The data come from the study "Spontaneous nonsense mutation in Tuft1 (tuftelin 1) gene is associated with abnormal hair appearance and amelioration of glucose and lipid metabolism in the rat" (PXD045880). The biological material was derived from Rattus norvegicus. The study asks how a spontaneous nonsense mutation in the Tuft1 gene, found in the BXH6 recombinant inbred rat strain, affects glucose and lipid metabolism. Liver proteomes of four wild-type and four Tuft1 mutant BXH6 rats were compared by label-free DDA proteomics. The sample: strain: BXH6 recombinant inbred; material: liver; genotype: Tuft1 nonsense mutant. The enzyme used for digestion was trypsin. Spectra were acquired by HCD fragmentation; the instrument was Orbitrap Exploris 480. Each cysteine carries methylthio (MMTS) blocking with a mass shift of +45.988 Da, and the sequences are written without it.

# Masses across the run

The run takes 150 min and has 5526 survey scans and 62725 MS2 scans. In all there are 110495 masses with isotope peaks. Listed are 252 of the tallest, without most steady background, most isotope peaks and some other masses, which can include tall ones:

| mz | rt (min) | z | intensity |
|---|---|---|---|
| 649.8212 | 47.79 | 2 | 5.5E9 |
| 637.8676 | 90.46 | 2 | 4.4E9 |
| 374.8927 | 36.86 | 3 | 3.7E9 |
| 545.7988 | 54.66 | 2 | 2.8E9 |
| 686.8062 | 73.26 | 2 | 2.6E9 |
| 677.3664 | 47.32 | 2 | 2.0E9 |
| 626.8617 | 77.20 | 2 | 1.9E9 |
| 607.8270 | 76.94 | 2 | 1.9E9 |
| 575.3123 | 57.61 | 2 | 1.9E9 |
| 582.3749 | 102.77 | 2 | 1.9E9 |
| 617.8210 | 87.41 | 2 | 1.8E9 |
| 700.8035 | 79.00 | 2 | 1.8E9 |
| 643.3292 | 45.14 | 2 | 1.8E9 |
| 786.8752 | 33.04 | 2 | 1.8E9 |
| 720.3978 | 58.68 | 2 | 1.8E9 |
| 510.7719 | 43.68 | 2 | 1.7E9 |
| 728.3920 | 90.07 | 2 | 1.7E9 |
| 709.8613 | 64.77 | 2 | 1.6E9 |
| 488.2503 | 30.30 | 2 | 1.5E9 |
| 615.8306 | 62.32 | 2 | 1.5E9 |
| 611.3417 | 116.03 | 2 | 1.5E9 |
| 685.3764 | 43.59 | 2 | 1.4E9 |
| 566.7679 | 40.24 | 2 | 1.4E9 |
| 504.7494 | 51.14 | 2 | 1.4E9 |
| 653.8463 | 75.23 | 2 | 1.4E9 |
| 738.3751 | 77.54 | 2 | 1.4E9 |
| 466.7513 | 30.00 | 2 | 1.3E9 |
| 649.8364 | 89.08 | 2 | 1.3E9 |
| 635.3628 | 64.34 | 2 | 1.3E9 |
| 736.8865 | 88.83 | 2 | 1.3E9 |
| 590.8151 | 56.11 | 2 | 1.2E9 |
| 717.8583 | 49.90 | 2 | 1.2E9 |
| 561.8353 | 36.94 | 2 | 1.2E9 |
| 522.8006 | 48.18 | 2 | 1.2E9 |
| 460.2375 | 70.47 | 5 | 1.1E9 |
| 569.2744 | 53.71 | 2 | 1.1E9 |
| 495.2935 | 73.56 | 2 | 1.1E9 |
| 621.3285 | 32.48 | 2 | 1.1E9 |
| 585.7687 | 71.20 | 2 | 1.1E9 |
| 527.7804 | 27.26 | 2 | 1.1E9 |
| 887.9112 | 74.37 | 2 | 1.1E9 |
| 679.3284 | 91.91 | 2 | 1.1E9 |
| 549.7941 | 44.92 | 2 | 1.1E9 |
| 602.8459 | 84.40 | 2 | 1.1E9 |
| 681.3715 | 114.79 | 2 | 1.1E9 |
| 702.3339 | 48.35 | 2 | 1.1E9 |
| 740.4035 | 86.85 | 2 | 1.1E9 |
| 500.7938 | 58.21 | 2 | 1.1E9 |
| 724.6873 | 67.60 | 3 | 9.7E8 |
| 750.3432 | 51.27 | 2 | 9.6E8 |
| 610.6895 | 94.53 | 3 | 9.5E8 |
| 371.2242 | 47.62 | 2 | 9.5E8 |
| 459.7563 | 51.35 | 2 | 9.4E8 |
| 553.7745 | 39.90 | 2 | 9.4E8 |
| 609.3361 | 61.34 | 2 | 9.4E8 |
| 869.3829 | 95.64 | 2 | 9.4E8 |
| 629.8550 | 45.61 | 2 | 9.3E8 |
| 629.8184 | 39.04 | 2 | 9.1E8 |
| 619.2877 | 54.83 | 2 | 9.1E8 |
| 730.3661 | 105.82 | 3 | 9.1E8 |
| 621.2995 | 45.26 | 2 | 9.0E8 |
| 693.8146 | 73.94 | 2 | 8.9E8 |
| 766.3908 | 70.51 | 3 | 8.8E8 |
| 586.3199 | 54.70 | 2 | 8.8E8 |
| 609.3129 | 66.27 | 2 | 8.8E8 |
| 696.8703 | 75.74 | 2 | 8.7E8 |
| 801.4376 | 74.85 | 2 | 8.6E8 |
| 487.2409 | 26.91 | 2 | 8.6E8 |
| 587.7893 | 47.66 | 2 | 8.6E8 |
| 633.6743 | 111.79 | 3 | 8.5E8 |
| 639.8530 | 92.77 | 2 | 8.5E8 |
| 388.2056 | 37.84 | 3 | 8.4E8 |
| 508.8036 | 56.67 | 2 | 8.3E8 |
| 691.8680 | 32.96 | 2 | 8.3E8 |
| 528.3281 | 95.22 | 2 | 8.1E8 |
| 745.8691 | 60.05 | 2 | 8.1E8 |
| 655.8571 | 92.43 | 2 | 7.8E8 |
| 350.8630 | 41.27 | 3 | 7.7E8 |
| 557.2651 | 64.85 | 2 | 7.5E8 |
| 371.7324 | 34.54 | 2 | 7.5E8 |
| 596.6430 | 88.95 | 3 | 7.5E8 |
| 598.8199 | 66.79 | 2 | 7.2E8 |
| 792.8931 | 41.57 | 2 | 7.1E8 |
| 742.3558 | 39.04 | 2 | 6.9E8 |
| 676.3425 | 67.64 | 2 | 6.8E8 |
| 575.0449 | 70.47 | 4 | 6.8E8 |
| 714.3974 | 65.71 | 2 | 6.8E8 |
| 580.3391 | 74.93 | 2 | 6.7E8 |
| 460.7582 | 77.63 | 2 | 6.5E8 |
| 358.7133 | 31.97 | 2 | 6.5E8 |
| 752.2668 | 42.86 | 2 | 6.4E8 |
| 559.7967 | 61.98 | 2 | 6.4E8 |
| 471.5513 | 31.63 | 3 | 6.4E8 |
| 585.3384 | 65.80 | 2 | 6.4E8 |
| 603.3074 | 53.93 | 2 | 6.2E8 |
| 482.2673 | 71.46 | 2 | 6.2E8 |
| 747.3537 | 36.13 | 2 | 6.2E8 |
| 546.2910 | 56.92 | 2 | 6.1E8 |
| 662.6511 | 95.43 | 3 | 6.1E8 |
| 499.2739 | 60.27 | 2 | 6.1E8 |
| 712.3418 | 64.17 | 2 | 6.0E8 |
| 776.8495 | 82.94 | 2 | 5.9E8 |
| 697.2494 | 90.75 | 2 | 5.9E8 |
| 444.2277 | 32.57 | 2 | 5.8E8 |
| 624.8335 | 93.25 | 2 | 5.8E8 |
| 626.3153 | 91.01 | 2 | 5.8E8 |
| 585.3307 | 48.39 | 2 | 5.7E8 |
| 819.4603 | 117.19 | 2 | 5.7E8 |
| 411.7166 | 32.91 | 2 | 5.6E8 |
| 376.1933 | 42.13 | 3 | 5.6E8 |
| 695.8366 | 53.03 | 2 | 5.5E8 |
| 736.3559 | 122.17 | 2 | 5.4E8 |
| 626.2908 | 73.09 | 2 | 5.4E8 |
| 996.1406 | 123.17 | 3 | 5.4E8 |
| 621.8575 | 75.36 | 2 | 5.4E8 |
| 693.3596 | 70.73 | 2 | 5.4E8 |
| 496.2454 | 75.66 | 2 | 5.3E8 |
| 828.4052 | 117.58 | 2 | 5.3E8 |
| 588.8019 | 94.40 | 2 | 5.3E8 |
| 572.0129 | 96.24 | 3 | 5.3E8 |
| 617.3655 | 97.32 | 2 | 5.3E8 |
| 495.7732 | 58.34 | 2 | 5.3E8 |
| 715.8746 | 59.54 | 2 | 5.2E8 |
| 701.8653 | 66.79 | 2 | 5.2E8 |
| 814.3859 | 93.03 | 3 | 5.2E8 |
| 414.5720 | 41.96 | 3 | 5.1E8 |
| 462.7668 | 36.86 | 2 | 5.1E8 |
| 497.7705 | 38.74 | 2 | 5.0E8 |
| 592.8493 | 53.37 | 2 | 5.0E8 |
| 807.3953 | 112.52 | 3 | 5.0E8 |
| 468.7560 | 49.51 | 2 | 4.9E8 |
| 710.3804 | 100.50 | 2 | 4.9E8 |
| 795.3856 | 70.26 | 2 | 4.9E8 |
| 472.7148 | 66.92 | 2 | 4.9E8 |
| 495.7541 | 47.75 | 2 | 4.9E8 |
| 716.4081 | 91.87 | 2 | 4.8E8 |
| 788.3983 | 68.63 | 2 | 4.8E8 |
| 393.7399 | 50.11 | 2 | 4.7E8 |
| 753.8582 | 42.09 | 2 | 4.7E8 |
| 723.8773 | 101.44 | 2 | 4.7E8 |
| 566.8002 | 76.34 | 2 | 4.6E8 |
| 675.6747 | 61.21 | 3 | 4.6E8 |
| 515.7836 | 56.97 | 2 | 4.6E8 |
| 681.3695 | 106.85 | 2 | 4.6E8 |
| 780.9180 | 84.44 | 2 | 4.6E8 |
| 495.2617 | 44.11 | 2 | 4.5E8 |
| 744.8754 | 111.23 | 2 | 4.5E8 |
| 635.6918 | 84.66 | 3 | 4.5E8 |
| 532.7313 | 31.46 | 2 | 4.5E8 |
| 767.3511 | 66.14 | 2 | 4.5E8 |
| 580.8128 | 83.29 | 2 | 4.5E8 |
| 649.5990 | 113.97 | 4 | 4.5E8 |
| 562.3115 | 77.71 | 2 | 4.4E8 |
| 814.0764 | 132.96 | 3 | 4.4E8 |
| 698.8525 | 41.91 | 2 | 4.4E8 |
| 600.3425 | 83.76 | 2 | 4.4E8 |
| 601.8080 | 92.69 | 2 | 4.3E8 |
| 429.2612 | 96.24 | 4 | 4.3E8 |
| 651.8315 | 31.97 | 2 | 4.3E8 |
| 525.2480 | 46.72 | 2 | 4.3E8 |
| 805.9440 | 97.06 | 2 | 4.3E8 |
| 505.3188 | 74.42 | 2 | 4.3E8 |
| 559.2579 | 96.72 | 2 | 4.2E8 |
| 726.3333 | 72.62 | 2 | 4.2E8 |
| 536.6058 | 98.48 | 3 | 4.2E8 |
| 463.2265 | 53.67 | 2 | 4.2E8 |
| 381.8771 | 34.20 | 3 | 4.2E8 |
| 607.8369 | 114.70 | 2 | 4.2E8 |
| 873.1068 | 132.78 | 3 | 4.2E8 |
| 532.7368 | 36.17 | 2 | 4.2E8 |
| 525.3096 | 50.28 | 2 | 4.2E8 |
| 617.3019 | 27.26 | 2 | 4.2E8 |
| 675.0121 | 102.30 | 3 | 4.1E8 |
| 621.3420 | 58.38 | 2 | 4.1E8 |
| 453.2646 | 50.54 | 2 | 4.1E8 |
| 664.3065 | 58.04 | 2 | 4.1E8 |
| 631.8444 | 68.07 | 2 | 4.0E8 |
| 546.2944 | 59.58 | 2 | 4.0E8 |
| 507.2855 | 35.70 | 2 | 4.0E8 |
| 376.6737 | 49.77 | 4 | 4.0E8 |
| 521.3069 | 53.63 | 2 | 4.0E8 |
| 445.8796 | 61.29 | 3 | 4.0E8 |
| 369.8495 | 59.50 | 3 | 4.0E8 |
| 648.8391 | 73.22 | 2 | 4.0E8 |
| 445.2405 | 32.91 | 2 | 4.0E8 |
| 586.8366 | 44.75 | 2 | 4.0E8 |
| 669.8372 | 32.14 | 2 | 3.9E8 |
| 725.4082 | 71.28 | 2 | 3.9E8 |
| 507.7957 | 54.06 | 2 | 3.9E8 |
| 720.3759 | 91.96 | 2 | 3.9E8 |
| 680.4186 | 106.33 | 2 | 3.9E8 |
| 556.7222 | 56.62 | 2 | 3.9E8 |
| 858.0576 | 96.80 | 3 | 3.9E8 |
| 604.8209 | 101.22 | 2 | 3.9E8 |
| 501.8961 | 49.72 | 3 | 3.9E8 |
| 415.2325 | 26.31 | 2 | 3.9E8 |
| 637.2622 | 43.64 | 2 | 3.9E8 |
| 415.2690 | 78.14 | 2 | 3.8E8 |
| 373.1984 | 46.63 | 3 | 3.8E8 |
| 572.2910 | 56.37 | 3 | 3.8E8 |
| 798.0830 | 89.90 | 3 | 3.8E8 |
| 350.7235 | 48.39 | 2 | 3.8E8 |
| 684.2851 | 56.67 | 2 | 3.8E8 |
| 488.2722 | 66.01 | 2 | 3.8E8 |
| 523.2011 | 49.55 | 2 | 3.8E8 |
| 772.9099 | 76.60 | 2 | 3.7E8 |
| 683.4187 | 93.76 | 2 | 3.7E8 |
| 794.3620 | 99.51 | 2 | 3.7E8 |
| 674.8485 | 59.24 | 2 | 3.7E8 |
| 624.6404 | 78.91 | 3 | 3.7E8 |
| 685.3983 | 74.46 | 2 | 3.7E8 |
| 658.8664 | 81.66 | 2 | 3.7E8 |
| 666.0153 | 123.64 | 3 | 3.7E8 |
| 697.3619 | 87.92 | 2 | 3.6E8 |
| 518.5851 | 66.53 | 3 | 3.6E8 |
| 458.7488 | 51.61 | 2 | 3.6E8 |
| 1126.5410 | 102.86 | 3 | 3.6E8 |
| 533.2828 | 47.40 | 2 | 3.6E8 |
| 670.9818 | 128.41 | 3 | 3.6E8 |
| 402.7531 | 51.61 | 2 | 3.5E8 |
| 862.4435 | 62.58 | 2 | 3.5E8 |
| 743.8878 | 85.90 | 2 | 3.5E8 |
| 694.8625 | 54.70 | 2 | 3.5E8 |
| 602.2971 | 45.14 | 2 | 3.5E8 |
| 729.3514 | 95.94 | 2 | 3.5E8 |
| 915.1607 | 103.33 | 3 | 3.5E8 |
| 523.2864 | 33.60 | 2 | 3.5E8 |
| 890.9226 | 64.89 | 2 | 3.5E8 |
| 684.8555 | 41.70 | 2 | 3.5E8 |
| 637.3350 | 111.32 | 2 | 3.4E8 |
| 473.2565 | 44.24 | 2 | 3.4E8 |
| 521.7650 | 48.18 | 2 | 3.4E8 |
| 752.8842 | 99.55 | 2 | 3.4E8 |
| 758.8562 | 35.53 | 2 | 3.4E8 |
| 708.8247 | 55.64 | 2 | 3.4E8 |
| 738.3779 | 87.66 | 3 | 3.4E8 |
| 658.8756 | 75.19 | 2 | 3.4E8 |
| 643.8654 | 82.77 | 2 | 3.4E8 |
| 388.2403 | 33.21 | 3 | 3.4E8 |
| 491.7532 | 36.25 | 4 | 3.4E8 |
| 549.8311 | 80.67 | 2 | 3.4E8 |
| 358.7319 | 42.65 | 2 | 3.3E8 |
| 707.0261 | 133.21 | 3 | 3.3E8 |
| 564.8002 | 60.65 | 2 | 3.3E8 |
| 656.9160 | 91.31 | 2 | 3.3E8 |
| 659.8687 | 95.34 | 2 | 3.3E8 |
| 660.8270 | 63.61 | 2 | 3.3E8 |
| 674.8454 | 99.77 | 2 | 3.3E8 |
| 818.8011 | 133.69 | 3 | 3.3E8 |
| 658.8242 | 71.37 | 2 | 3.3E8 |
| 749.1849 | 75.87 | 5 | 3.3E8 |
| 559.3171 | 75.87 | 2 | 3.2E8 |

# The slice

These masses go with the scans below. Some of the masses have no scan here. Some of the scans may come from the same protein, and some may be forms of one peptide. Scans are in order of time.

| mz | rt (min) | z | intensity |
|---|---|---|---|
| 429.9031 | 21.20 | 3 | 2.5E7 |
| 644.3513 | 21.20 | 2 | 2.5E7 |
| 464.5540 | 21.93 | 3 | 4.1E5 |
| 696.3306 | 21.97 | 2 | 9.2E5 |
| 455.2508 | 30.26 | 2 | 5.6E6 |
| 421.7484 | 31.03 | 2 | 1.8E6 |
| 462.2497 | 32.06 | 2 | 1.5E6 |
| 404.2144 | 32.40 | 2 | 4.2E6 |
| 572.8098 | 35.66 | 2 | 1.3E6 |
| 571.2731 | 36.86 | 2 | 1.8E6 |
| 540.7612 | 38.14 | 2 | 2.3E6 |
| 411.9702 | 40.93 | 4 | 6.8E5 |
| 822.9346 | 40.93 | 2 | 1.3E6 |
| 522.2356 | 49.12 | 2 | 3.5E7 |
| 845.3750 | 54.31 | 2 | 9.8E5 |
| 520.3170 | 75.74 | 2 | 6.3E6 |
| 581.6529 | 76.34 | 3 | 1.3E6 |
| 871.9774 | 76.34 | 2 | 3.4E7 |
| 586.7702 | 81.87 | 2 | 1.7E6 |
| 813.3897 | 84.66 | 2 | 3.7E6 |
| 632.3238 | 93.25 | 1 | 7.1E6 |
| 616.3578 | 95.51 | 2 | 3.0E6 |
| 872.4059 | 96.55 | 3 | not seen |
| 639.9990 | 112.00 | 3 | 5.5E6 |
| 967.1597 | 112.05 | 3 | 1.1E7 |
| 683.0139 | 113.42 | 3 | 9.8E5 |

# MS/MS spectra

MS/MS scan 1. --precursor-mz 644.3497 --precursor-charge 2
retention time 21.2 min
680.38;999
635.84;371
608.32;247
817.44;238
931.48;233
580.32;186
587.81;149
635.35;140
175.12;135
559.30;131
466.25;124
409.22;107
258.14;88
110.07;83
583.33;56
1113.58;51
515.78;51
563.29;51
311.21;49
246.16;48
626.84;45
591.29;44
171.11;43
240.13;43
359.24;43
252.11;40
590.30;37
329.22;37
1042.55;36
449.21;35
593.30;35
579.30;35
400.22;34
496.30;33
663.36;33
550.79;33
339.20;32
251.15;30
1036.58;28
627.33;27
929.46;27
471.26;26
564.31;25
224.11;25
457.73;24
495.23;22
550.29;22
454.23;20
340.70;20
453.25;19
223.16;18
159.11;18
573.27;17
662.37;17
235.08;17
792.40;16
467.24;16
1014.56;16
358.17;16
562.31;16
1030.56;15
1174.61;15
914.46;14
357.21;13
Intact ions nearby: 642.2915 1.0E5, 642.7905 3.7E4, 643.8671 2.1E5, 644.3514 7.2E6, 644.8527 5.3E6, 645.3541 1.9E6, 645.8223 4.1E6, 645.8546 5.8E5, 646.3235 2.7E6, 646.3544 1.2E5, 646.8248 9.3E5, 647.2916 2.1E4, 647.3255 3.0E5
Possible peptides:
1) LGSVNHPSHLAR - 99%
Ion assignments:
680.38	y6
635.84	precursor-NH3 2+
608.32	b6
817.44	y7
931.48	y8
580.32	a6
587.81	y11 2+
635.35	precursor-H2O 2+
175.12	y1
559.30	y10 2+
466.25	y8 2+
409.22	y7 2+
258.14	b3
110.07	imm H
583.33	y5
1113.58	b11
515.78	y9 2+
246.16	y2
591.29	b6-NH3
171.11	b2
240.13	b3-H2O
359.24	y3
252.11	internal-NH
590.30	b6-H2O
329.22	a4
1042.55	b10
579.30	y11-NH3 2+
400.22	y7-H2O 2+
496.30	y4
663.36	y6-NH3
550.79	y10-NH3 2+
339.20	b4-H2O
251.15	internal-HL
929.46	b9
471.26	b5
224.11	internal-NH-CO
457.73	y8-NH3 2+
550.29	y10-H2O 2+
454.23	b5-NH3
340.70	y6 2+
453.25	b5-H2O
223.16	internal-HL-CO
662.37	y6-H2O
792.40	b8
358.17	internal-GSVN
1030.56	y9
1174.61	y11
914.46	y8-NH3
357.21	b4

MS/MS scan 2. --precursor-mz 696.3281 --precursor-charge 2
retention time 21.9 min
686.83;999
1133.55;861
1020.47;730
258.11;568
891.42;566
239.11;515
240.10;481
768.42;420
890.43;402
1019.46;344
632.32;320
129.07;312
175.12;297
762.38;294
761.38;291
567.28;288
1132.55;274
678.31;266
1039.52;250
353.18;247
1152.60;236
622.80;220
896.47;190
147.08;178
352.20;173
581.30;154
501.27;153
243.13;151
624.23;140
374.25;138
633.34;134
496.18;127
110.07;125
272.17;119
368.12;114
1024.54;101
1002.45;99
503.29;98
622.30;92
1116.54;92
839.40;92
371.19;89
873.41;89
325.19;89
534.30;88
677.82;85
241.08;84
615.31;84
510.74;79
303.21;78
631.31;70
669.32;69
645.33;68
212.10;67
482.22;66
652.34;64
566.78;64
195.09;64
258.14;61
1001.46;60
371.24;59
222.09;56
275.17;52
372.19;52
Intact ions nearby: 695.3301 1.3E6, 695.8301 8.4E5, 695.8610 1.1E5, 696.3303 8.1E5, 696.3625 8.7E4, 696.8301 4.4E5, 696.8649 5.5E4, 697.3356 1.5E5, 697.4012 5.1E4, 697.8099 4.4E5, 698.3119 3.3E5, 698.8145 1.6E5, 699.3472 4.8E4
Possible peptides:
1) DDHQQPHYVPR - 90%
Ion assignments:
768.42	y6
175.12	y1
896.47	y7
581.30	y9 2+
624.23	b5
496.18	b4
110.07	imm H
272.17	y2
368.12	b3
1024.54	y8
534.30	y4
371.24	y3
Likely interfering peptide: THLSLSHNPEQK, charge 2, m/z 695.86; its peaks: b2 239.11, y2 275.17, b3 352.20, y4 501.27, y5 615.31, y7 839.40, y9 1039.52, b10 1116.54, y10 1152.60

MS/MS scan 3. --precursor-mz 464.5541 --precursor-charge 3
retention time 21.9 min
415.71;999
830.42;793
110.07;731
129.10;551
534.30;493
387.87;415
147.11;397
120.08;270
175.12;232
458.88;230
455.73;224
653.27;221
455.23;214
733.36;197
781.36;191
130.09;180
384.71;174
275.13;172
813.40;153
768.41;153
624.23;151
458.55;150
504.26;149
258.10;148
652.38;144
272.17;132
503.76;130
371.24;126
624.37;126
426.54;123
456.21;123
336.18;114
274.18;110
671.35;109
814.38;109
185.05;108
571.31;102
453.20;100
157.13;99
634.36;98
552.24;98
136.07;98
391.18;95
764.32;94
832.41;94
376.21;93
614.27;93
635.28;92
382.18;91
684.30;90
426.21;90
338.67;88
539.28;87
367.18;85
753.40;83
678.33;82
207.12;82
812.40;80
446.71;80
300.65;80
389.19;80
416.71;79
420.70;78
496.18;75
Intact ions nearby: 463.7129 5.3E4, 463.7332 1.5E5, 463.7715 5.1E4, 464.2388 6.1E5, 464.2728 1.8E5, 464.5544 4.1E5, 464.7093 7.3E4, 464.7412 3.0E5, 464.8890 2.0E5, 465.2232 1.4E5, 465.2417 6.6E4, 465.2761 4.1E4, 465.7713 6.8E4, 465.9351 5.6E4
Same neutral mass as scan 2, in a different charge state and at about the same time. The peaks in common include that scan's b4, b5, y1, y2, y3, y4 and y6.
Possible peptides:
1) DDHQQPHYVPR - 99%
Ion assignments:
110.07	imm H
534.30	y4
387.87	y9 3+
175.12	y1
458.88	precursor-NH3 3+
384.71	y6 2+
768.41	y6
624.23	b5
458.55	precursor-H2O 3+
504.26	y8-NH3 2+
272.17	y2
371.24	y3
426.54	y10 3+ 13C
336.18	y5 2+
671.35	y5
136.07	imm Y
426.21	y10 3+
496.18	b4

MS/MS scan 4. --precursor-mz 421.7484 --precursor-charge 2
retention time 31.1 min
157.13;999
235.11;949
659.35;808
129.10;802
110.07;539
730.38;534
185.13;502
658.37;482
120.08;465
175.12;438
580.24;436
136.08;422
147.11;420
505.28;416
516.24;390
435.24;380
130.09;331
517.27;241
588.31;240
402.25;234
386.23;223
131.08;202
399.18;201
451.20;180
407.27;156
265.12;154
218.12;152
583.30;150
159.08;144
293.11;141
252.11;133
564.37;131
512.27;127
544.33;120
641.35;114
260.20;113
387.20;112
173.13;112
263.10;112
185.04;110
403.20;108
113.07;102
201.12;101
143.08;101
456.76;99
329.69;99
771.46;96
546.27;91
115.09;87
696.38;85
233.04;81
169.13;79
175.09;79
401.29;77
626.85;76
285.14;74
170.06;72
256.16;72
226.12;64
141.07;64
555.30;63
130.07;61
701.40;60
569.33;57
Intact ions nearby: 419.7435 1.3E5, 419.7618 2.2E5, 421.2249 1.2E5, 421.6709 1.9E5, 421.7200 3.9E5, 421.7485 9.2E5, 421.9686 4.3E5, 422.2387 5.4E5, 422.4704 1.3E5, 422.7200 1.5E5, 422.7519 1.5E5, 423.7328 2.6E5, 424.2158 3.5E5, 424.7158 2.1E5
Possible peptides:
1) ALNHFLK - 99%
Ion assignments:
157.13	a2
129.10	y1-H2O
110.07	imm H
185.13	b2
658.37	y5
120.08	imm F
147.11	y1
130.09	y1-NH3
386.23	y6 2+
399.18	internal-NHF
407.27	y3
583.30	b5
544.33	y4
260.20	y2
329.69	y5 2+
771.46	y6
696.38	b6
555.30	a5

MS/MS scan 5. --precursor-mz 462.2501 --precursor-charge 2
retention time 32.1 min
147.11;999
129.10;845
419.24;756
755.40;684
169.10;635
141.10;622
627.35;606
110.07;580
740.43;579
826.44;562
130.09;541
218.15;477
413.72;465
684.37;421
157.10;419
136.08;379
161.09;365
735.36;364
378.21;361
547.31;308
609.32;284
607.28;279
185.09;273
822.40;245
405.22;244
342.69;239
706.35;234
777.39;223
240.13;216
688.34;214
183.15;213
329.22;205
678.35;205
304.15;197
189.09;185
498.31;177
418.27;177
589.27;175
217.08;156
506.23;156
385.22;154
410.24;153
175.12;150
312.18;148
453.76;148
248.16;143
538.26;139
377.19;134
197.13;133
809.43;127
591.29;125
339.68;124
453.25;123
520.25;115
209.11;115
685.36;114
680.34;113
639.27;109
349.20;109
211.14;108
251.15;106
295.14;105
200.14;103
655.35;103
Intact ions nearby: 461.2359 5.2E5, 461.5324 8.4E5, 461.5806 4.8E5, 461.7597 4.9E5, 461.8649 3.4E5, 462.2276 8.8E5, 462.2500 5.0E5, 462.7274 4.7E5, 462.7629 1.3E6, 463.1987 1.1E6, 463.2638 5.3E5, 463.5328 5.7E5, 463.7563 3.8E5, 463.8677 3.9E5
Possible peptides:
1) KEDHPGIK - 30%
2) SARDVFTK - 15%
Ion assignments (top candidate):
147.11	y1
129.10	y1-H2O
110.07	imm H
130.09	y1-NH3
607.28	b5
777.39	b7
240.13	b2-H2O
304.15	b5 2+
589.27	b5-H2O
453.25	precursor-H2O 2+
295.14	b5-H2O 2+

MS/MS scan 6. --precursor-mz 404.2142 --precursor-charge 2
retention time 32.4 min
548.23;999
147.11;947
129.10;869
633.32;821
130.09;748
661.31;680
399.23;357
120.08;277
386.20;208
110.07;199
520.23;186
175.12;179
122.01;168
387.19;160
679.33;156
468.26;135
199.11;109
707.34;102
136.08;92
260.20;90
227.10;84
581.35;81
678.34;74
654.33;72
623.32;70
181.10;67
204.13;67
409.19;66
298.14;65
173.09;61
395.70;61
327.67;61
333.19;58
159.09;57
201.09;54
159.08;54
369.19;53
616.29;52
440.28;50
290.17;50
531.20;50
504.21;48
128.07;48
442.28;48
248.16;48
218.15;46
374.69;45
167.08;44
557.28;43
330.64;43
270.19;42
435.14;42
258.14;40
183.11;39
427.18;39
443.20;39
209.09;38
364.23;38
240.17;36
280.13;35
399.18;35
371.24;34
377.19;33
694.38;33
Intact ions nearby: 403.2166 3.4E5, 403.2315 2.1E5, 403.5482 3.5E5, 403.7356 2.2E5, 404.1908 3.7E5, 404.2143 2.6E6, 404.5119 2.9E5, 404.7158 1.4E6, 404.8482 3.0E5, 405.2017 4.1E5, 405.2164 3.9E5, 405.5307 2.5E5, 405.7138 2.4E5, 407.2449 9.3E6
Possible peptides:
1) KAAQCLK - 40%
Ion assignments:
548.23	b5
147.11	y1
129.10	y1-H2O
633.32	a6
130.09	y1-NH3
661.31	b6
399.23	b4
520.23	a5
679.33	y6
260.20	y2
409.19	y3
395.70	precursor-NH3 2+
531.20	b5-NH3
183.11	b2-NH3
371.24	a4

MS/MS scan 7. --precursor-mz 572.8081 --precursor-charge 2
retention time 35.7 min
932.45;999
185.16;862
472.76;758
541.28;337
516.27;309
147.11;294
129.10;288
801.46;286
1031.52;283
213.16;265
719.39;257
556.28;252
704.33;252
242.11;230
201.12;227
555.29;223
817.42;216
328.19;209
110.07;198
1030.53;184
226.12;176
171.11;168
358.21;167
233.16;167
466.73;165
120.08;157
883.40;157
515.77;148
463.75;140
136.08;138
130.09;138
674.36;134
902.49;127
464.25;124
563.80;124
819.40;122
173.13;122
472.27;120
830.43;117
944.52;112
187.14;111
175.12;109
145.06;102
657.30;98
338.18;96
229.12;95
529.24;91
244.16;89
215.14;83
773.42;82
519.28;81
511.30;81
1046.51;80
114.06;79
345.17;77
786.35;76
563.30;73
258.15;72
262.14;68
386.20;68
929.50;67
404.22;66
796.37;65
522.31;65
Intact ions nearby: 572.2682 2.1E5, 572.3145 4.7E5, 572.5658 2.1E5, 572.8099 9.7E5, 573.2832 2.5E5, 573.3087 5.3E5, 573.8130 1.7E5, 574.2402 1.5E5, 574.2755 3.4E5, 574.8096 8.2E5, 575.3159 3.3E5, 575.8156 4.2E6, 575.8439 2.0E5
Possible peptides:
1) LVDLYHQEK - 99%
Ion assignments:
932.45	y7
185.16	a2
541.28	y4
516.27	y8 2+
147.11	y1
129.10	y1-H2O
1031.52	y8
213.16	b2
704.33	y5
201.12	internal-DL-CO
817.42	y6
328.19	b3
110.07	imm H
466.73	y7 2+
136.08	imm Y
130.09	y1-NH3
563.80	precursor-H2O 2+
229.12	internal-DL
529.24	internal-DLYH
258.15	y2-H2O
386.20	y3-H2O
404.22	y3

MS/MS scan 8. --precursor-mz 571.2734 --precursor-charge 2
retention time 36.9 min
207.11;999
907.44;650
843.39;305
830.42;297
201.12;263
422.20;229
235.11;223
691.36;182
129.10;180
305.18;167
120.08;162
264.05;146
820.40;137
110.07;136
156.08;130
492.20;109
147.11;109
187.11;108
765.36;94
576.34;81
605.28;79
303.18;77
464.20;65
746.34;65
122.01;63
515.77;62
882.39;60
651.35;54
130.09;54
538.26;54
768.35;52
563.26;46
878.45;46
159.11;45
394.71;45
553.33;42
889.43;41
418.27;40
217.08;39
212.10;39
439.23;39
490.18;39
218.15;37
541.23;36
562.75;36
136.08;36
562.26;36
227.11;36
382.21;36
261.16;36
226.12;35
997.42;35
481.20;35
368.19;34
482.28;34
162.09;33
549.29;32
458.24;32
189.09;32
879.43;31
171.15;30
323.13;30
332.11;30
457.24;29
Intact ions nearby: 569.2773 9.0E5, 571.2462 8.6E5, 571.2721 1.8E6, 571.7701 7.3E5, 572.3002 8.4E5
Possible peptides:
1) SFSEDSAISAK - 99%
Ion assignments:
207.11	a2
907.44	y9
201.12	y2-NH3
235.11	b2
691.36	y7
129.10	y1-H2O
305.18	y3
120.08	imm F
820.40	y8
147.11	y1
576.34	y6
130.09	y1-NH3
889.43	y9-H2O
418.27	y4
217.08	internal-SE
218.15	y2
562.26	precursor-H2O 2+
189.09	internal-SE-CO
332.11	internal-SED

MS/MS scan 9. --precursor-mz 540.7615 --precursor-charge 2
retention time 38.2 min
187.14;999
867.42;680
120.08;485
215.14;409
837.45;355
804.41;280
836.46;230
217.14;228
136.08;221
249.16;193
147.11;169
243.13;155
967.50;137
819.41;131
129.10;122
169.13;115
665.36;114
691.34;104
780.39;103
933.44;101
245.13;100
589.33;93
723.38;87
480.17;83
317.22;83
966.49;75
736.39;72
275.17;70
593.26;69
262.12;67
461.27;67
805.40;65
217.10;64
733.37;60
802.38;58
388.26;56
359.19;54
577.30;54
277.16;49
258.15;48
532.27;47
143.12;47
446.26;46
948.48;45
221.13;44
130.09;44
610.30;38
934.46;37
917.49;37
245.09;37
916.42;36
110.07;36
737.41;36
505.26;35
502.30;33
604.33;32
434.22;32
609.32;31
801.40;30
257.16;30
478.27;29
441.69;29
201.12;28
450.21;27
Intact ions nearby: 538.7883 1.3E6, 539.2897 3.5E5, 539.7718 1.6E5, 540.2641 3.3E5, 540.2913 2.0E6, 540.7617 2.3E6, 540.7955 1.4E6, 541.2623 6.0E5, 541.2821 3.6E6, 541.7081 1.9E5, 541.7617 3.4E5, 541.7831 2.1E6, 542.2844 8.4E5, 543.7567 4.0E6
Possible peptides:
1) FNQNMEGLK - 99%
Ion assignments:
120.08	imm F
147.11	y1
819.41	y7
129.10	y1-H2O
691.34	y6
933.44	y8
317.22	y3
262.12	b2
802.38	y7-NH3
577.30	y5
446.26	y4
130.09	y1-NH3
245.09	b2-NH3
916.42	y8-NH3
801.40	y7-H2O

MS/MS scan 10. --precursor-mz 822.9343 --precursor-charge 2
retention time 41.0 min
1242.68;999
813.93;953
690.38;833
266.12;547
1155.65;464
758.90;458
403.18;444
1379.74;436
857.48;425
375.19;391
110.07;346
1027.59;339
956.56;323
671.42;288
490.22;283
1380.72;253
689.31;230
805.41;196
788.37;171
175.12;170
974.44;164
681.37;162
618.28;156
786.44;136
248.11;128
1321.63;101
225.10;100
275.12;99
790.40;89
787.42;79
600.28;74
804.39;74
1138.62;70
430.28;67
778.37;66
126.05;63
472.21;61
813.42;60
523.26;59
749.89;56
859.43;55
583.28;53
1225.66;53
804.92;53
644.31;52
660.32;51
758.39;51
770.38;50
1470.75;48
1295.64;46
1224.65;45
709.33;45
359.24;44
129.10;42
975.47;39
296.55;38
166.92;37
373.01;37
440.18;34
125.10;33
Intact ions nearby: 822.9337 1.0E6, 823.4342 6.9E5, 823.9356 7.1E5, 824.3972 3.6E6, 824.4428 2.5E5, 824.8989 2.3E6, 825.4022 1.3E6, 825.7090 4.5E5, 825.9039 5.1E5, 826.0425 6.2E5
Possible peptides:
1) AGHHSQAVADLQAALR - 99%
Ion assignments:
1242.68	y12
813.93	precursor-H2O 2+
690.38	y13 2+
266.12	b3
1155.65	y11
758.90	y14 2+
403.18	b4
1379.74	y13
857.48	y8
375.19	a4
110.07	imm H
1027.59	y10
956.56	y9
671.42	y6
490.22	b5
689.31	b7
788.37	b8
175.12	y1
974.44	b10
681.37	y13-H2O 2+
618.28	b6
786.44	y7
248.11	b3-H2O
225.10	internal-HS
275.12	internal-HH
787.42	y15 2+
1138.62	y11-NH3
430.28	y4
472.21	b5-H2O
749.89	y14-H2O 2+
859.43	b9
1225.66	y12-NH3
1470.75	b15
1224.65	y12-H2O
359.24	y3

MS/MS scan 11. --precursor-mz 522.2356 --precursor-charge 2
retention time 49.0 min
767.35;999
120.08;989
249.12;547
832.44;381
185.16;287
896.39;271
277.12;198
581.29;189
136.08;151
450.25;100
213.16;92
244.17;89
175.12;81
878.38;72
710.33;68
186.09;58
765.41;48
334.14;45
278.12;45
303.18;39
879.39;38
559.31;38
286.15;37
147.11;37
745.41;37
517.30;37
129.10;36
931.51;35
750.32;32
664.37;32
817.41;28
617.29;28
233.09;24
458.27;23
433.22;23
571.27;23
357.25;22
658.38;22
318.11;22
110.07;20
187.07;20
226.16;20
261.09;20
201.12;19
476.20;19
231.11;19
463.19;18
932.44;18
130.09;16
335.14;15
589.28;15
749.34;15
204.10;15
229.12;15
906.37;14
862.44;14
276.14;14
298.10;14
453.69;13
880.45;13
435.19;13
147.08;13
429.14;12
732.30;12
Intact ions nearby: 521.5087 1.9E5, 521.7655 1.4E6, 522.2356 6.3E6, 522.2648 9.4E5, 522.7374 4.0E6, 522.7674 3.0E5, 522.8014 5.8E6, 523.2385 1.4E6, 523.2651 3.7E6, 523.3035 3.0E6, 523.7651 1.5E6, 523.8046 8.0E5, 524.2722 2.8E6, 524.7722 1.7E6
Possible peptides:
1) FEGEMFQR - 99%
Ion assignments:
767.35	y6
120.08	imm F
249.12	a2
896.39	y7
277.12	b2
581.29	y4
450.25	y3
175.12	y1
878.38	y7-H2O
710.33	y5
334.14	b3
303.18	y2
286.15	y2-NH3
750.32	y6-NH3
433.22	y3-NH3
318.11	internal-GEM
187.07	internal-EG
463.19	b4
749.34	y6-H2O
276.14	internal-FQ
435.19	a4
Likely interfering peptide: LVSSVSDLPK, charge 2, m/z 522.80; its peaks: y1 147.11, b2 213.16, y2 244.17, y3 357.25, y5 559.31, y6 658.38, y7 745.41, y8 832.44, y9 931.51

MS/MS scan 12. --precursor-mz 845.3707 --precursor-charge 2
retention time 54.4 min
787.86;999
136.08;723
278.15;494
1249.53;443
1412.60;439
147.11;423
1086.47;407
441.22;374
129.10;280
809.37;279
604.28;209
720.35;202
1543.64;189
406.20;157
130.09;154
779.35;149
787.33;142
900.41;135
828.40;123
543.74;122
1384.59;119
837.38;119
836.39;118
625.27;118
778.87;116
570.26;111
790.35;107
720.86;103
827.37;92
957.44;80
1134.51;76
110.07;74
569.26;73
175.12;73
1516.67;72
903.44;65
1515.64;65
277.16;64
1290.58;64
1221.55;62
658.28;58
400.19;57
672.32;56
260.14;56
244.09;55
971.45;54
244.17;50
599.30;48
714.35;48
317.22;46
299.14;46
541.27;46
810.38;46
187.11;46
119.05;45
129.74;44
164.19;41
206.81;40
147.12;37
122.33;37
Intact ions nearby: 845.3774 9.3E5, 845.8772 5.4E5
Possible peptides:
1) DQREEELGEYYMK - 90%
Ion assignments:
787.86	y12 2+
136.08	imm Y
278.15	y2
1249.53	b10
1412.60	b11
147.11	y1
1086.47	b9
441.22	y3
129.10	y1-H2O
604.28	y4
1543.64	b12
130.09	y1-NH3
779.35	y12-NH3 2+
787.33	b6
900.41	b7
543.74	b9 2+
836.39	precursor-H2O 2+
625.27	b10 2+
778.87	y12-H2O 2+
790.35	y6
957.44	b8
903.44	y7
1515.64	a12
1290.58	y10
1221.55	a10
658.28	b5
400.19	b3
260.14	y2-H2O
244.09	b2

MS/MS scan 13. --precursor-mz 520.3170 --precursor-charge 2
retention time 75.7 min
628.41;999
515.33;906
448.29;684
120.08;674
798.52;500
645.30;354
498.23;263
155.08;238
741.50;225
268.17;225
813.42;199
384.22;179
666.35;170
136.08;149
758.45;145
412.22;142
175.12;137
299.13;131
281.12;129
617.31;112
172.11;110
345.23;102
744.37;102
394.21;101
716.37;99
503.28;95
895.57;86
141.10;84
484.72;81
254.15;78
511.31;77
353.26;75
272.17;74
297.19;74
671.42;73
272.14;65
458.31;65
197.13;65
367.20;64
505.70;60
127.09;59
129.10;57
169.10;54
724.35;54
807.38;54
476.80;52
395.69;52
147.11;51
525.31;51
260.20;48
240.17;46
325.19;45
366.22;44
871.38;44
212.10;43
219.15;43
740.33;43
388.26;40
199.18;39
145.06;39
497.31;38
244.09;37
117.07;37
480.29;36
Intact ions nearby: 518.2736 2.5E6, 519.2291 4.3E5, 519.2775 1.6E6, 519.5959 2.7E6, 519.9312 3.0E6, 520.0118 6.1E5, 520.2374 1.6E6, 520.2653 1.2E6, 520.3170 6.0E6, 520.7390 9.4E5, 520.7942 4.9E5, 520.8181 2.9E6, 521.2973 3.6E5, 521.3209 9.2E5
Possible peptides:
1) SGPGLIGLGIR - 99%
Ion assignments:
628.41	y6
515.33	y5
448.29	y9 2+
798.52	y8
155.08	internal-GP
741.50	y7
268.17	internal-PGL
384.22	a5
412.22	b5
175.12	y1
299.13	b4
281.12	b4-H2O
345.23	y3
394.21	b5-H2O
895.57	y9
511.31	precursor-H2O 2+
458.31	y4
127.09	internal-GP-CO
476.80	y10 2+
525.31	b6
325.19	internal-GPGL
212.10	internal-GPG
145.06	b2
497.31	a6
117.07	a2

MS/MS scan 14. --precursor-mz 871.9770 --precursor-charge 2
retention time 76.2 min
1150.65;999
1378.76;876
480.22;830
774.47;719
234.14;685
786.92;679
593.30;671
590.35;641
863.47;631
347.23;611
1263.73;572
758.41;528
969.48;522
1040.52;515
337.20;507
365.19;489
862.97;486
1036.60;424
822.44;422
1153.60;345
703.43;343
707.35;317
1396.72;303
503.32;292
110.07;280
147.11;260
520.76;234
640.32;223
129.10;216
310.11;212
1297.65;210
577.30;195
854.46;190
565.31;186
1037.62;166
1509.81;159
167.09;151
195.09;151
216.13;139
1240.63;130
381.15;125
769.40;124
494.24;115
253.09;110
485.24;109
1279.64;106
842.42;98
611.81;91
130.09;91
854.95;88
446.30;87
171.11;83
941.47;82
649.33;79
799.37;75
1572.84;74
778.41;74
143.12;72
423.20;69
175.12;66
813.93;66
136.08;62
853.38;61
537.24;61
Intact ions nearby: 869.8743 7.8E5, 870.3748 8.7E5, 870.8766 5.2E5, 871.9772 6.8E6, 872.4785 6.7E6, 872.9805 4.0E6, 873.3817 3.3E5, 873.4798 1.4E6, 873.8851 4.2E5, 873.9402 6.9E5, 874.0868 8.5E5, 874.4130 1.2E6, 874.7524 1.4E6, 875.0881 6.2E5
Possible peptides:
1) VAGHDINYVALSGVLSK - 99%
Ion assignments:
1150.65	y11
1378.76	y13
480.22	b5
774.47	y8
234.14	y2
786.92	y15 2+
593.30	b6
590.35	y6
863.47	precursor-NH3 2+
347.23	y3
1263.73	y12
758.41	y14 2+
969.48	b9
1040.52	b10
337.20	a4
365.19	b4
862.97	precursor-H2O 2+
1036.60	y10
822.44	y16 2+
1153.60	b11
703.43	y7
707.35	b7
1396.72	b14
503.32	y5
110.07	imm H
147.11	y1
520.76	b10 2+
640.32	b13-H2O 2+
129.10	y1-H2O
310.11	internal-GHD
1297.65	b13
577.30	b11 2+
565.31	a6
1509.81	b15
167.09	internal-GH-CO
195.09	internal-GH
216.13	y2-H2O
1240.63	b12
381.15	internal-AGHD
253.09	internal-HD
485.24	b9 2+
1279.64	b13-H2O
611.81	b12-H2O 2+
130.09	y1-NH3
446.30	y4
171.11	b2
649.33	b13 2+
1572.84	y15
778.41	y15-NH3 2+
143.12	a2
423.20	internal-GHDI
813.93	y16-NH3 2+
136.08	imm Y
853.38	b8-NH3

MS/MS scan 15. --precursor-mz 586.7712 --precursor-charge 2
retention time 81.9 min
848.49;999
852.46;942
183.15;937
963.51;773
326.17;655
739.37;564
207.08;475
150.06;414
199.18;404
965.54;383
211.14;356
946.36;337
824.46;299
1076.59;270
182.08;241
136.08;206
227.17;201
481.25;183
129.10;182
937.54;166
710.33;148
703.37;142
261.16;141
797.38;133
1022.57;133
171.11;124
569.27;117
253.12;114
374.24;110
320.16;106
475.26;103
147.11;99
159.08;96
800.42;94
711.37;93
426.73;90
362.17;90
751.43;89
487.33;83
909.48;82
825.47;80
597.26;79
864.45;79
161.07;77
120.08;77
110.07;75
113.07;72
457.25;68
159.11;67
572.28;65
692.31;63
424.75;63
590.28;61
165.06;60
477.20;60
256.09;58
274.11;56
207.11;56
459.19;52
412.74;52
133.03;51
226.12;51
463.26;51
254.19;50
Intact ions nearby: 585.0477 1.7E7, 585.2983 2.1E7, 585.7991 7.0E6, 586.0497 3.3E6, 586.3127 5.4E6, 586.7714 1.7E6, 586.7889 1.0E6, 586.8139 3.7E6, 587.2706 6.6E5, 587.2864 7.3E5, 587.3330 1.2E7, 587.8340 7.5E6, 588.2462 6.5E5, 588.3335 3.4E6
Possible peptides:
1) LLCSIGDYDK - 90%
Ion assignments:
199.18	a2
946.36	y8
136.08	imm Y
227.17	b2
129.10	y1-H2O
710.33	y6
797.38	y7
147.11	y1
597.26	y5

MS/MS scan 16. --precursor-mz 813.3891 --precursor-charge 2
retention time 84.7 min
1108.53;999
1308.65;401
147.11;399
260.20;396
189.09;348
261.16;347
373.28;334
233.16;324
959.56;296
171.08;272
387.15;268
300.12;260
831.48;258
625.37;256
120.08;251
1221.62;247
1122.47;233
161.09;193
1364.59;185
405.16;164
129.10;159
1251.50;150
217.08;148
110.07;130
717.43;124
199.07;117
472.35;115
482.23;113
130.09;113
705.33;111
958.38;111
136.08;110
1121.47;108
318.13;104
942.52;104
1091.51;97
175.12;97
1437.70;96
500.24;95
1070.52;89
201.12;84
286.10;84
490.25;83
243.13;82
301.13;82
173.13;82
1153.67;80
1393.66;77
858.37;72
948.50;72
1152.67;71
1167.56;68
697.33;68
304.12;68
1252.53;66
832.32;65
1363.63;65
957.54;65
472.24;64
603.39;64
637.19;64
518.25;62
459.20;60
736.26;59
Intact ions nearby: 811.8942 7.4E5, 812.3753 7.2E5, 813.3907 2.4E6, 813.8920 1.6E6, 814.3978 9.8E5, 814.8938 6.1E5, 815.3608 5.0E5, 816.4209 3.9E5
Possible peptides:
1) TSESLCQNNMVILK - 99%
Ion assignments:
1108.53	y9
1308.65	y11
147.11	y1
260.20	y2
189.09	b2
373.28	y3
171.08	b2-H2O
387.15	b4-H2O
300.12	b3-H2O
831.48	y7
1221.62	y10
161.09	a2
405.16	b4
129.10	y1-H2O
217.08	internal-SE
717.43	y6
199.07	internal-SE-H2O
472.35	y4
130.09	y1-NH3
318.13	b3
1091.51	y9-NH3
1437.70	y12
500.24	b5-H2O
201.12	internal-SL
286.10	internal-SES-H2O
490.25	a5
173.13	internal-SL-CO
304.12	internal-SES
603.39	y5
518.25	b5
459.20	internal-NNMV

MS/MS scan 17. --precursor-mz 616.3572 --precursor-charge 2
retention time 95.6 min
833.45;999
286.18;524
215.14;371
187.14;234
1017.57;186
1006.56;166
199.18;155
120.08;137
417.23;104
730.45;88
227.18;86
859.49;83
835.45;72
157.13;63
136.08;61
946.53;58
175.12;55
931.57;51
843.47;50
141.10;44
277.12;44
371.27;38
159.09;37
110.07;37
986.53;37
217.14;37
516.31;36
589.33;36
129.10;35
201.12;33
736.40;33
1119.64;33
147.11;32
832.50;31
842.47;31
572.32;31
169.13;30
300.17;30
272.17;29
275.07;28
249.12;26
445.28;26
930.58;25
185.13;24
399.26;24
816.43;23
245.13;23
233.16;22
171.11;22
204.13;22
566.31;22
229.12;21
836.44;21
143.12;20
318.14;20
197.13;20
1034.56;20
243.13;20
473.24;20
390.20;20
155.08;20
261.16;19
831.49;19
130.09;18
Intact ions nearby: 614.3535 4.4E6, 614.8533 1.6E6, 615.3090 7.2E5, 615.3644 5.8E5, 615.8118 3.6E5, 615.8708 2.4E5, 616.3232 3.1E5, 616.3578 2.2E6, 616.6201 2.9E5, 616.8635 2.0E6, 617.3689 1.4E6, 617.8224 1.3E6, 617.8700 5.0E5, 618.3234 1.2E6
Possible peptides:
1) TLAIPFVEVSR - 99%
Ion assignments:
833.45	y7
286.18	b3
215.14	b2
187.14	a2
1017.57	y9
120.08	imm F
417.23	y7 2+
157.13	internal-LA-CO
946.53	y8
175.12	y1
371.27	a4
589.33	y5
201.12	internal-VE-CO
736.40	y6
185.13	internal-LA
399.26	b4
816.43	y7-NH3
245.13	y2-NH3
229.12	internal-VE
197.13	b2-H2O
473.24	y4-NH3
Likely interfering peptide: ILFEITAGALGK, charge 2, m/z 616.87; its peaks: y1 147.11, y2 204.13, b2 227.18, y6 516.31, y8 730.45, y9 859.49, y10 1006.56, y11 1119.64

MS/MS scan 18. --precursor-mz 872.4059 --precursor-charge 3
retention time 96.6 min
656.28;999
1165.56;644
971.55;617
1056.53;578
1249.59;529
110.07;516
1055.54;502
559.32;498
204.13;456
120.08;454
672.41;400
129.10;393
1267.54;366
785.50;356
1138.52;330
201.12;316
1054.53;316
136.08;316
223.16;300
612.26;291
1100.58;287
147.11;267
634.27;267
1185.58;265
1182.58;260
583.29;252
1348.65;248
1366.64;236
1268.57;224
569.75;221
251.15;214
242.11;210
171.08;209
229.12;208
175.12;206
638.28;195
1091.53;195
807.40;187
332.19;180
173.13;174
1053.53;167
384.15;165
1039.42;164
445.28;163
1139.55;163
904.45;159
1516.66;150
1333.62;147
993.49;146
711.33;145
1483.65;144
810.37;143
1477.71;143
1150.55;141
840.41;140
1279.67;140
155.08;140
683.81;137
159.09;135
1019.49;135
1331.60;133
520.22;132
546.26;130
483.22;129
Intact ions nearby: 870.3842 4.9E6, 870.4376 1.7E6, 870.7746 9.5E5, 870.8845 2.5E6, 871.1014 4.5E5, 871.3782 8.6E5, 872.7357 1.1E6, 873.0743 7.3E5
Possible peptides:
1) EHNFQPGDNVEVCEGELINLQGK - 99%
Ion assignments:
656.28	b5
971.55	y9
1249.59	y11
110.07	imm H
559.32	y5
204.13	y2
120.08	imm F
672.41	y6
129.10	y1-H2O
1267.54	b11
785.50	y7
201.12	internal-VE-CO
612.26	internal-PGDNVE
1100.58	y10
147.11	y1
634.27	b11 2+
1348.65	y12
569.75	b10 2+
229.12	internal-VE
638.28	b5-H2O
332.19	y3
384.15	internal-PGDN
1039.42	b9
445.28	y4
1477.71	y13
155.08	internal-PG
683.81	b12 2+
520.22	b9 2+
483.22	internal-PGDNV

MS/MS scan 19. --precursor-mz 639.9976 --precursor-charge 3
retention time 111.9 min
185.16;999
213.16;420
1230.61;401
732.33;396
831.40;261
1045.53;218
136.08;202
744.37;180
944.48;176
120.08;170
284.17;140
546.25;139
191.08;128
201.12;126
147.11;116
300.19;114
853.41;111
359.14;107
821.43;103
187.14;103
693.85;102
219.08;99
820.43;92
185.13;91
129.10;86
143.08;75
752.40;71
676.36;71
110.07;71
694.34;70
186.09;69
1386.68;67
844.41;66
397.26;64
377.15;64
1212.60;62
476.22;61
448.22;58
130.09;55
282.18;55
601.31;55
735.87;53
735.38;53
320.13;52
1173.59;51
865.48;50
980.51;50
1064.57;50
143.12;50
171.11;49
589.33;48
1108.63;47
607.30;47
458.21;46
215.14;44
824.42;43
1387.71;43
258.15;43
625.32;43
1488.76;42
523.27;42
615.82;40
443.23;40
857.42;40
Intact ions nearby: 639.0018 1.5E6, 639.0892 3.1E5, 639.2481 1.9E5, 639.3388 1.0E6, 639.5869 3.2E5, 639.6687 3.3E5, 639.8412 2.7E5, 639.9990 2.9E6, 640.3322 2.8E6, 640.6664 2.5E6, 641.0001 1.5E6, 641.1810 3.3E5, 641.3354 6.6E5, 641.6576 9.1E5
Possible peptides:
1) VLSMTGVGQTLVWCLHK - 99%
Ion assignments:
185.16	a2
213.16	b2
1230.61	y10
732.33	y5
831.40	y6
1045.53	y8
744.37	y13 2+
944.48	y7
284.17	y2
546.25	y4
191.08	internal-SM-CO
201.12	internal-LS
147.11	y1
300.19	b3
853.41	y15 2+
187.14	internal-TL-CO
693.85	y12 2+
219.08	internal-SM
129.10	y1-H2O
110.07	imm H
186.09	internal-GQ
1386.68	y12
844.41	y15-H2O 2+
397.26	y3
377.15	internal-SMTG
1212.60	y10-H2O
130.09	y1-NH3
282.18	b3-H2O
735.87	y13-NH3 2+
735.38	y13-H2O 2+
320.13	internal-SMT
1173.59	y9
607.30	y10-NH3 2+
215.14	internal-TL
258.15	internal-TGV
523.27	y8 2+
615.82	y10 2+

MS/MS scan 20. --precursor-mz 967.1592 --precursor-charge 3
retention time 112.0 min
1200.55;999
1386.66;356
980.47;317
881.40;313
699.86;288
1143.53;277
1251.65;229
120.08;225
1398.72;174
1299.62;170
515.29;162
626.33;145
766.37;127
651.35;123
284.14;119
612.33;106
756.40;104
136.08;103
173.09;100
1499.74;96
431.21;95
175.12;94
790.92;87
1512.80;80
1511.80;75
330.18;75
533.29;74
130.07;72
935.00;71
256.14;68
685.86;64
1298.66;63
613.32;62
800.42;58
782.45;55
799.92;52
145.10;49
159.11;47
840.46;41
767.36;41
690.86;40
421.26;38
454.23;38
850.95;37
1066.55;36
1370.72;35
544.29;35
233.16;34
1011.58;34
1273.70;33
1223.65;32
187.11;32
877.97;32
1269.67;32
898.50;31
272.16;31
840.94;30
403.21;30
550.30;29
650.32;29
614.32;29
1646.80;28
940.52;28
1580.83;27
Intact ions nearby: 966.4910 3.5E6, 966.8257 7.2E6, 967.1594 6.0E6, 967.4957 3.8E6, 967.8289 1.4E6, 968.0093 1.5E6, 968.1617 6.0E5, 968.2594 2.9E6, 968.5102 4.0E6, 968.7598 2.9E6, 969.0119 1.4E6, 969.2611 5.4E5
Possible peptides:
1) TAVSRPGLGKPLFM[Oxidation]EVGYVDDTEFVR - 99%
Ion assignments:
1200.55	y10
980.47	y8
881.40	y7
1143.53	y9
120.08	imm F
1299.62	y11
515.29	b5
766.37	y6
651.35	y5
136.08	imm Y
173.09	b2
175.12	y1
782.45	b8
145.10	a2
159.11	internal-VS-CO
421.26	y3
187.11	internal-VS
272.16	b3
550.30	y4

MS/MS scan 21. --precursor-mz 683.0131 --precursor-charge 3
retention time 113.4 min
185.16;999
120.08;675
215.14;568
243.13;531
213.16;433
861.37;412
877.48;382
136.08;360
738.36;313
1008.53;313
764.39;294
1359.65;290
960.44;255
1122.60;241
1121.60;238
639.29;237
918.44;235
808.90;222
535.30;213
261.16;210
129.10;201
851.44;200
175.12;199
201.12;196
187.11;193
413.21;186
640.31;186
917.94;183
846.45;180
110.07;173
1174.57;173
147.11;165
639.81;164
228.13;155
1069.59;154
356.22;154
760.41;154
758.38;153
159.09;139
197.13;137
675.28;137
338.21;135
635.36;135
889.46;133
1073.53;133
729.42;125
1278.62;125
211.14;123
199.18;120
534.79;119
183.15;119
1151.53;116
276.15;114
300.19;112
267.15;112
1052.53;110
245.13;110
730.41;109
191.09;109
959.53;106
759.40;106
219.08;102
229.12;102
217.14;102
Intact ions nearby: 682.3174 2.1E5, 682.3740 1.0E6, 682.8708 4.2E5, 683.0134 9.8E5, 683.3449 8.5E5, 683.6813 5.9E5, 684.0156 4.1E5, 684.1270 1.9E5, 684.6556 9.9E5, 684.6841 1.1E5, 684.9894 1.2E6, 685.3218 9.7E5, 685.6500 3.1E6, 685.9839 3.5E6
Compared with scan 19, the neutral mass is about 129.05 Da heavier. The peaks in common include scan 19's b2 and b3. Moved by the same mass: that scan's y1 to 276.15 (y2 here), y2 to 413.21 (y3 here), y4 to 675.28 (y5 here), y5 to 861.37 (y6 here), y6 to 960.44 (y7 here).
Possible peptides:
1) VLSMTGVGQTLVWCLHKE - 99%
Ion assignments:
185.16	a2
213.16	b2
861.37	y6
1359.65	y11
960.44	y7
918.44	y16 2+ 13C
808.90	y14 2+
413.21	y3
917.94	y16 2+
110.07	imm H
1174.57	y9
758.38	y13 2+
159.09	imm W
675.28	y5
1073.53	y8
276.15	y2
300.19	b3

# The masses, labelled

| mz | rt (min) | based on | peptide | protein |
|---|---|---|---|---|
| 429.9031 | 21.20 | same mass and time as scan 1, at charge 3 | LGSVNHPSHLAR | Amacr |
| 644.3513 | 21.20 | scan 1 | LGSVNHPSHLAR | Amacr |
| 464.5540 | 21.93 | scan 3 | DDHQQPHYVPR | Sec16b |
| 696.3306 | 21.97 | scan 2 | DDHQQPHYVPR | Sec16b |
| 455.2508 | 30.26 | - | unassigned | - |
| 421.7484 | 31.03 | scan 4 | ALNHFLK | Skic3 |
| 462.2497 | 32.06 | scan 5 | KEDHPGIK (only a guess) | Gsto1, if the peptide is right |
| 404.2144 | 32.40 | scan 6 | KAAQCLK (only a guess) | Sec16b, if the peptide is right |
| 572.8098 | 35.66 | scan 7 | LVDLYHQEK | Skic3 |
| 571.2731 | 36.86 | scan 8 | SFSEDSAISAK | Sec16b |
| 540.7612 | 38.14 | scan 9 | FNQNMEGLK | Apoa4 |
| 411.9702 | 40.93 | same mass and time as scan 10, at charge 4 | AGHHSQAVADLQAALR | Skic3 |
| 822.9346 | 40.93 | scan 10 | AGHHSQAVADLQAALR | Skic3 |
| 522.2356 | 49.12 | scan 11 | FEGEMFQR | Aadat |
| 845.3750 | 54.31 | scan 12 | DQREEELGEYYMK | Supt5h |
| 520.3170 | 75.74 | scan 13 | SGPGLIGLGIR | Skic3 |
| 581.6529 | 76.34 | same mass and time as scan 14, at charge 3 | VAGHDINYVALSGVLSK | Amacr |
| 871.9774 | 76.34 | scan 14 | VAGHDINYVALSGVLSK | Amacr |
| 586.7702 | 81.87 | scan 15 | LLCSIGDYDK | Skic3 |
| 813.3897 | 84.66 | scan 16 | TSESLCQNNMVILK | Xpo1 |
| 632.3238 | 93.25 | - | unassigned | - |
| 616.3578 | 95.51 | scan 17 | TLAIPFVEVSR | Ido2 |
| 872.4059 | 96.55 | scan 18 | EHNFQPGDNVEVCEGELINLQGK | Supt5h |
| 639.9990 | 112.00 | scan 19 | VLSMTGVGQTLVWCLHK | Gchfr |
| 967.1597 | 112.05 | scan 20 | TAVSRPGLGKPLFM[Oxidation]EVGYVDDTEFVR | a variant or close relative of RT1-Aw2 |
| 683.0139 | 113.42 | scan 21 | VLSMTGVGQTLVWCLHKE | Gchfr |

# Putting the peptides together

- Scans 1 and 14: 2 peptides of Alpha-methylacyl-CoA racemase (Amacr, P70473). These scans cover residues 37-48 and 119-135 of its 382 residues.
- Scans 2, 3 and 8: 2 peptides of Protein transport protein Sec16B (Sec16b, Q75N33). These scans cover residues 59-69 and 864-874 of its 1057 residues. Scan 6 may belong here too.
- Scans 4, 7, 10, 13 and 15: 5 peptides of SKI3 subunit of superkiller complex (Skic3, D3ZL50). These scans cover residues 122-130, 271-281, 478-484, 577-592 and 1029-1038 of its 1563 residues.
- Scans 12 and 18: 2 peptides of Transcription elongation factor SPT5 (Supt5h, A0A8I5ZR84). These scans cover residues 130-142 and 416-438 of its 1163 residues.
- Scans 19 and 21: 2 peptides of GTP cyclohydrolase 1 feedback regulatory protein (Gchfr, P70552). These scans cover residues 67-84 of its 84 residues.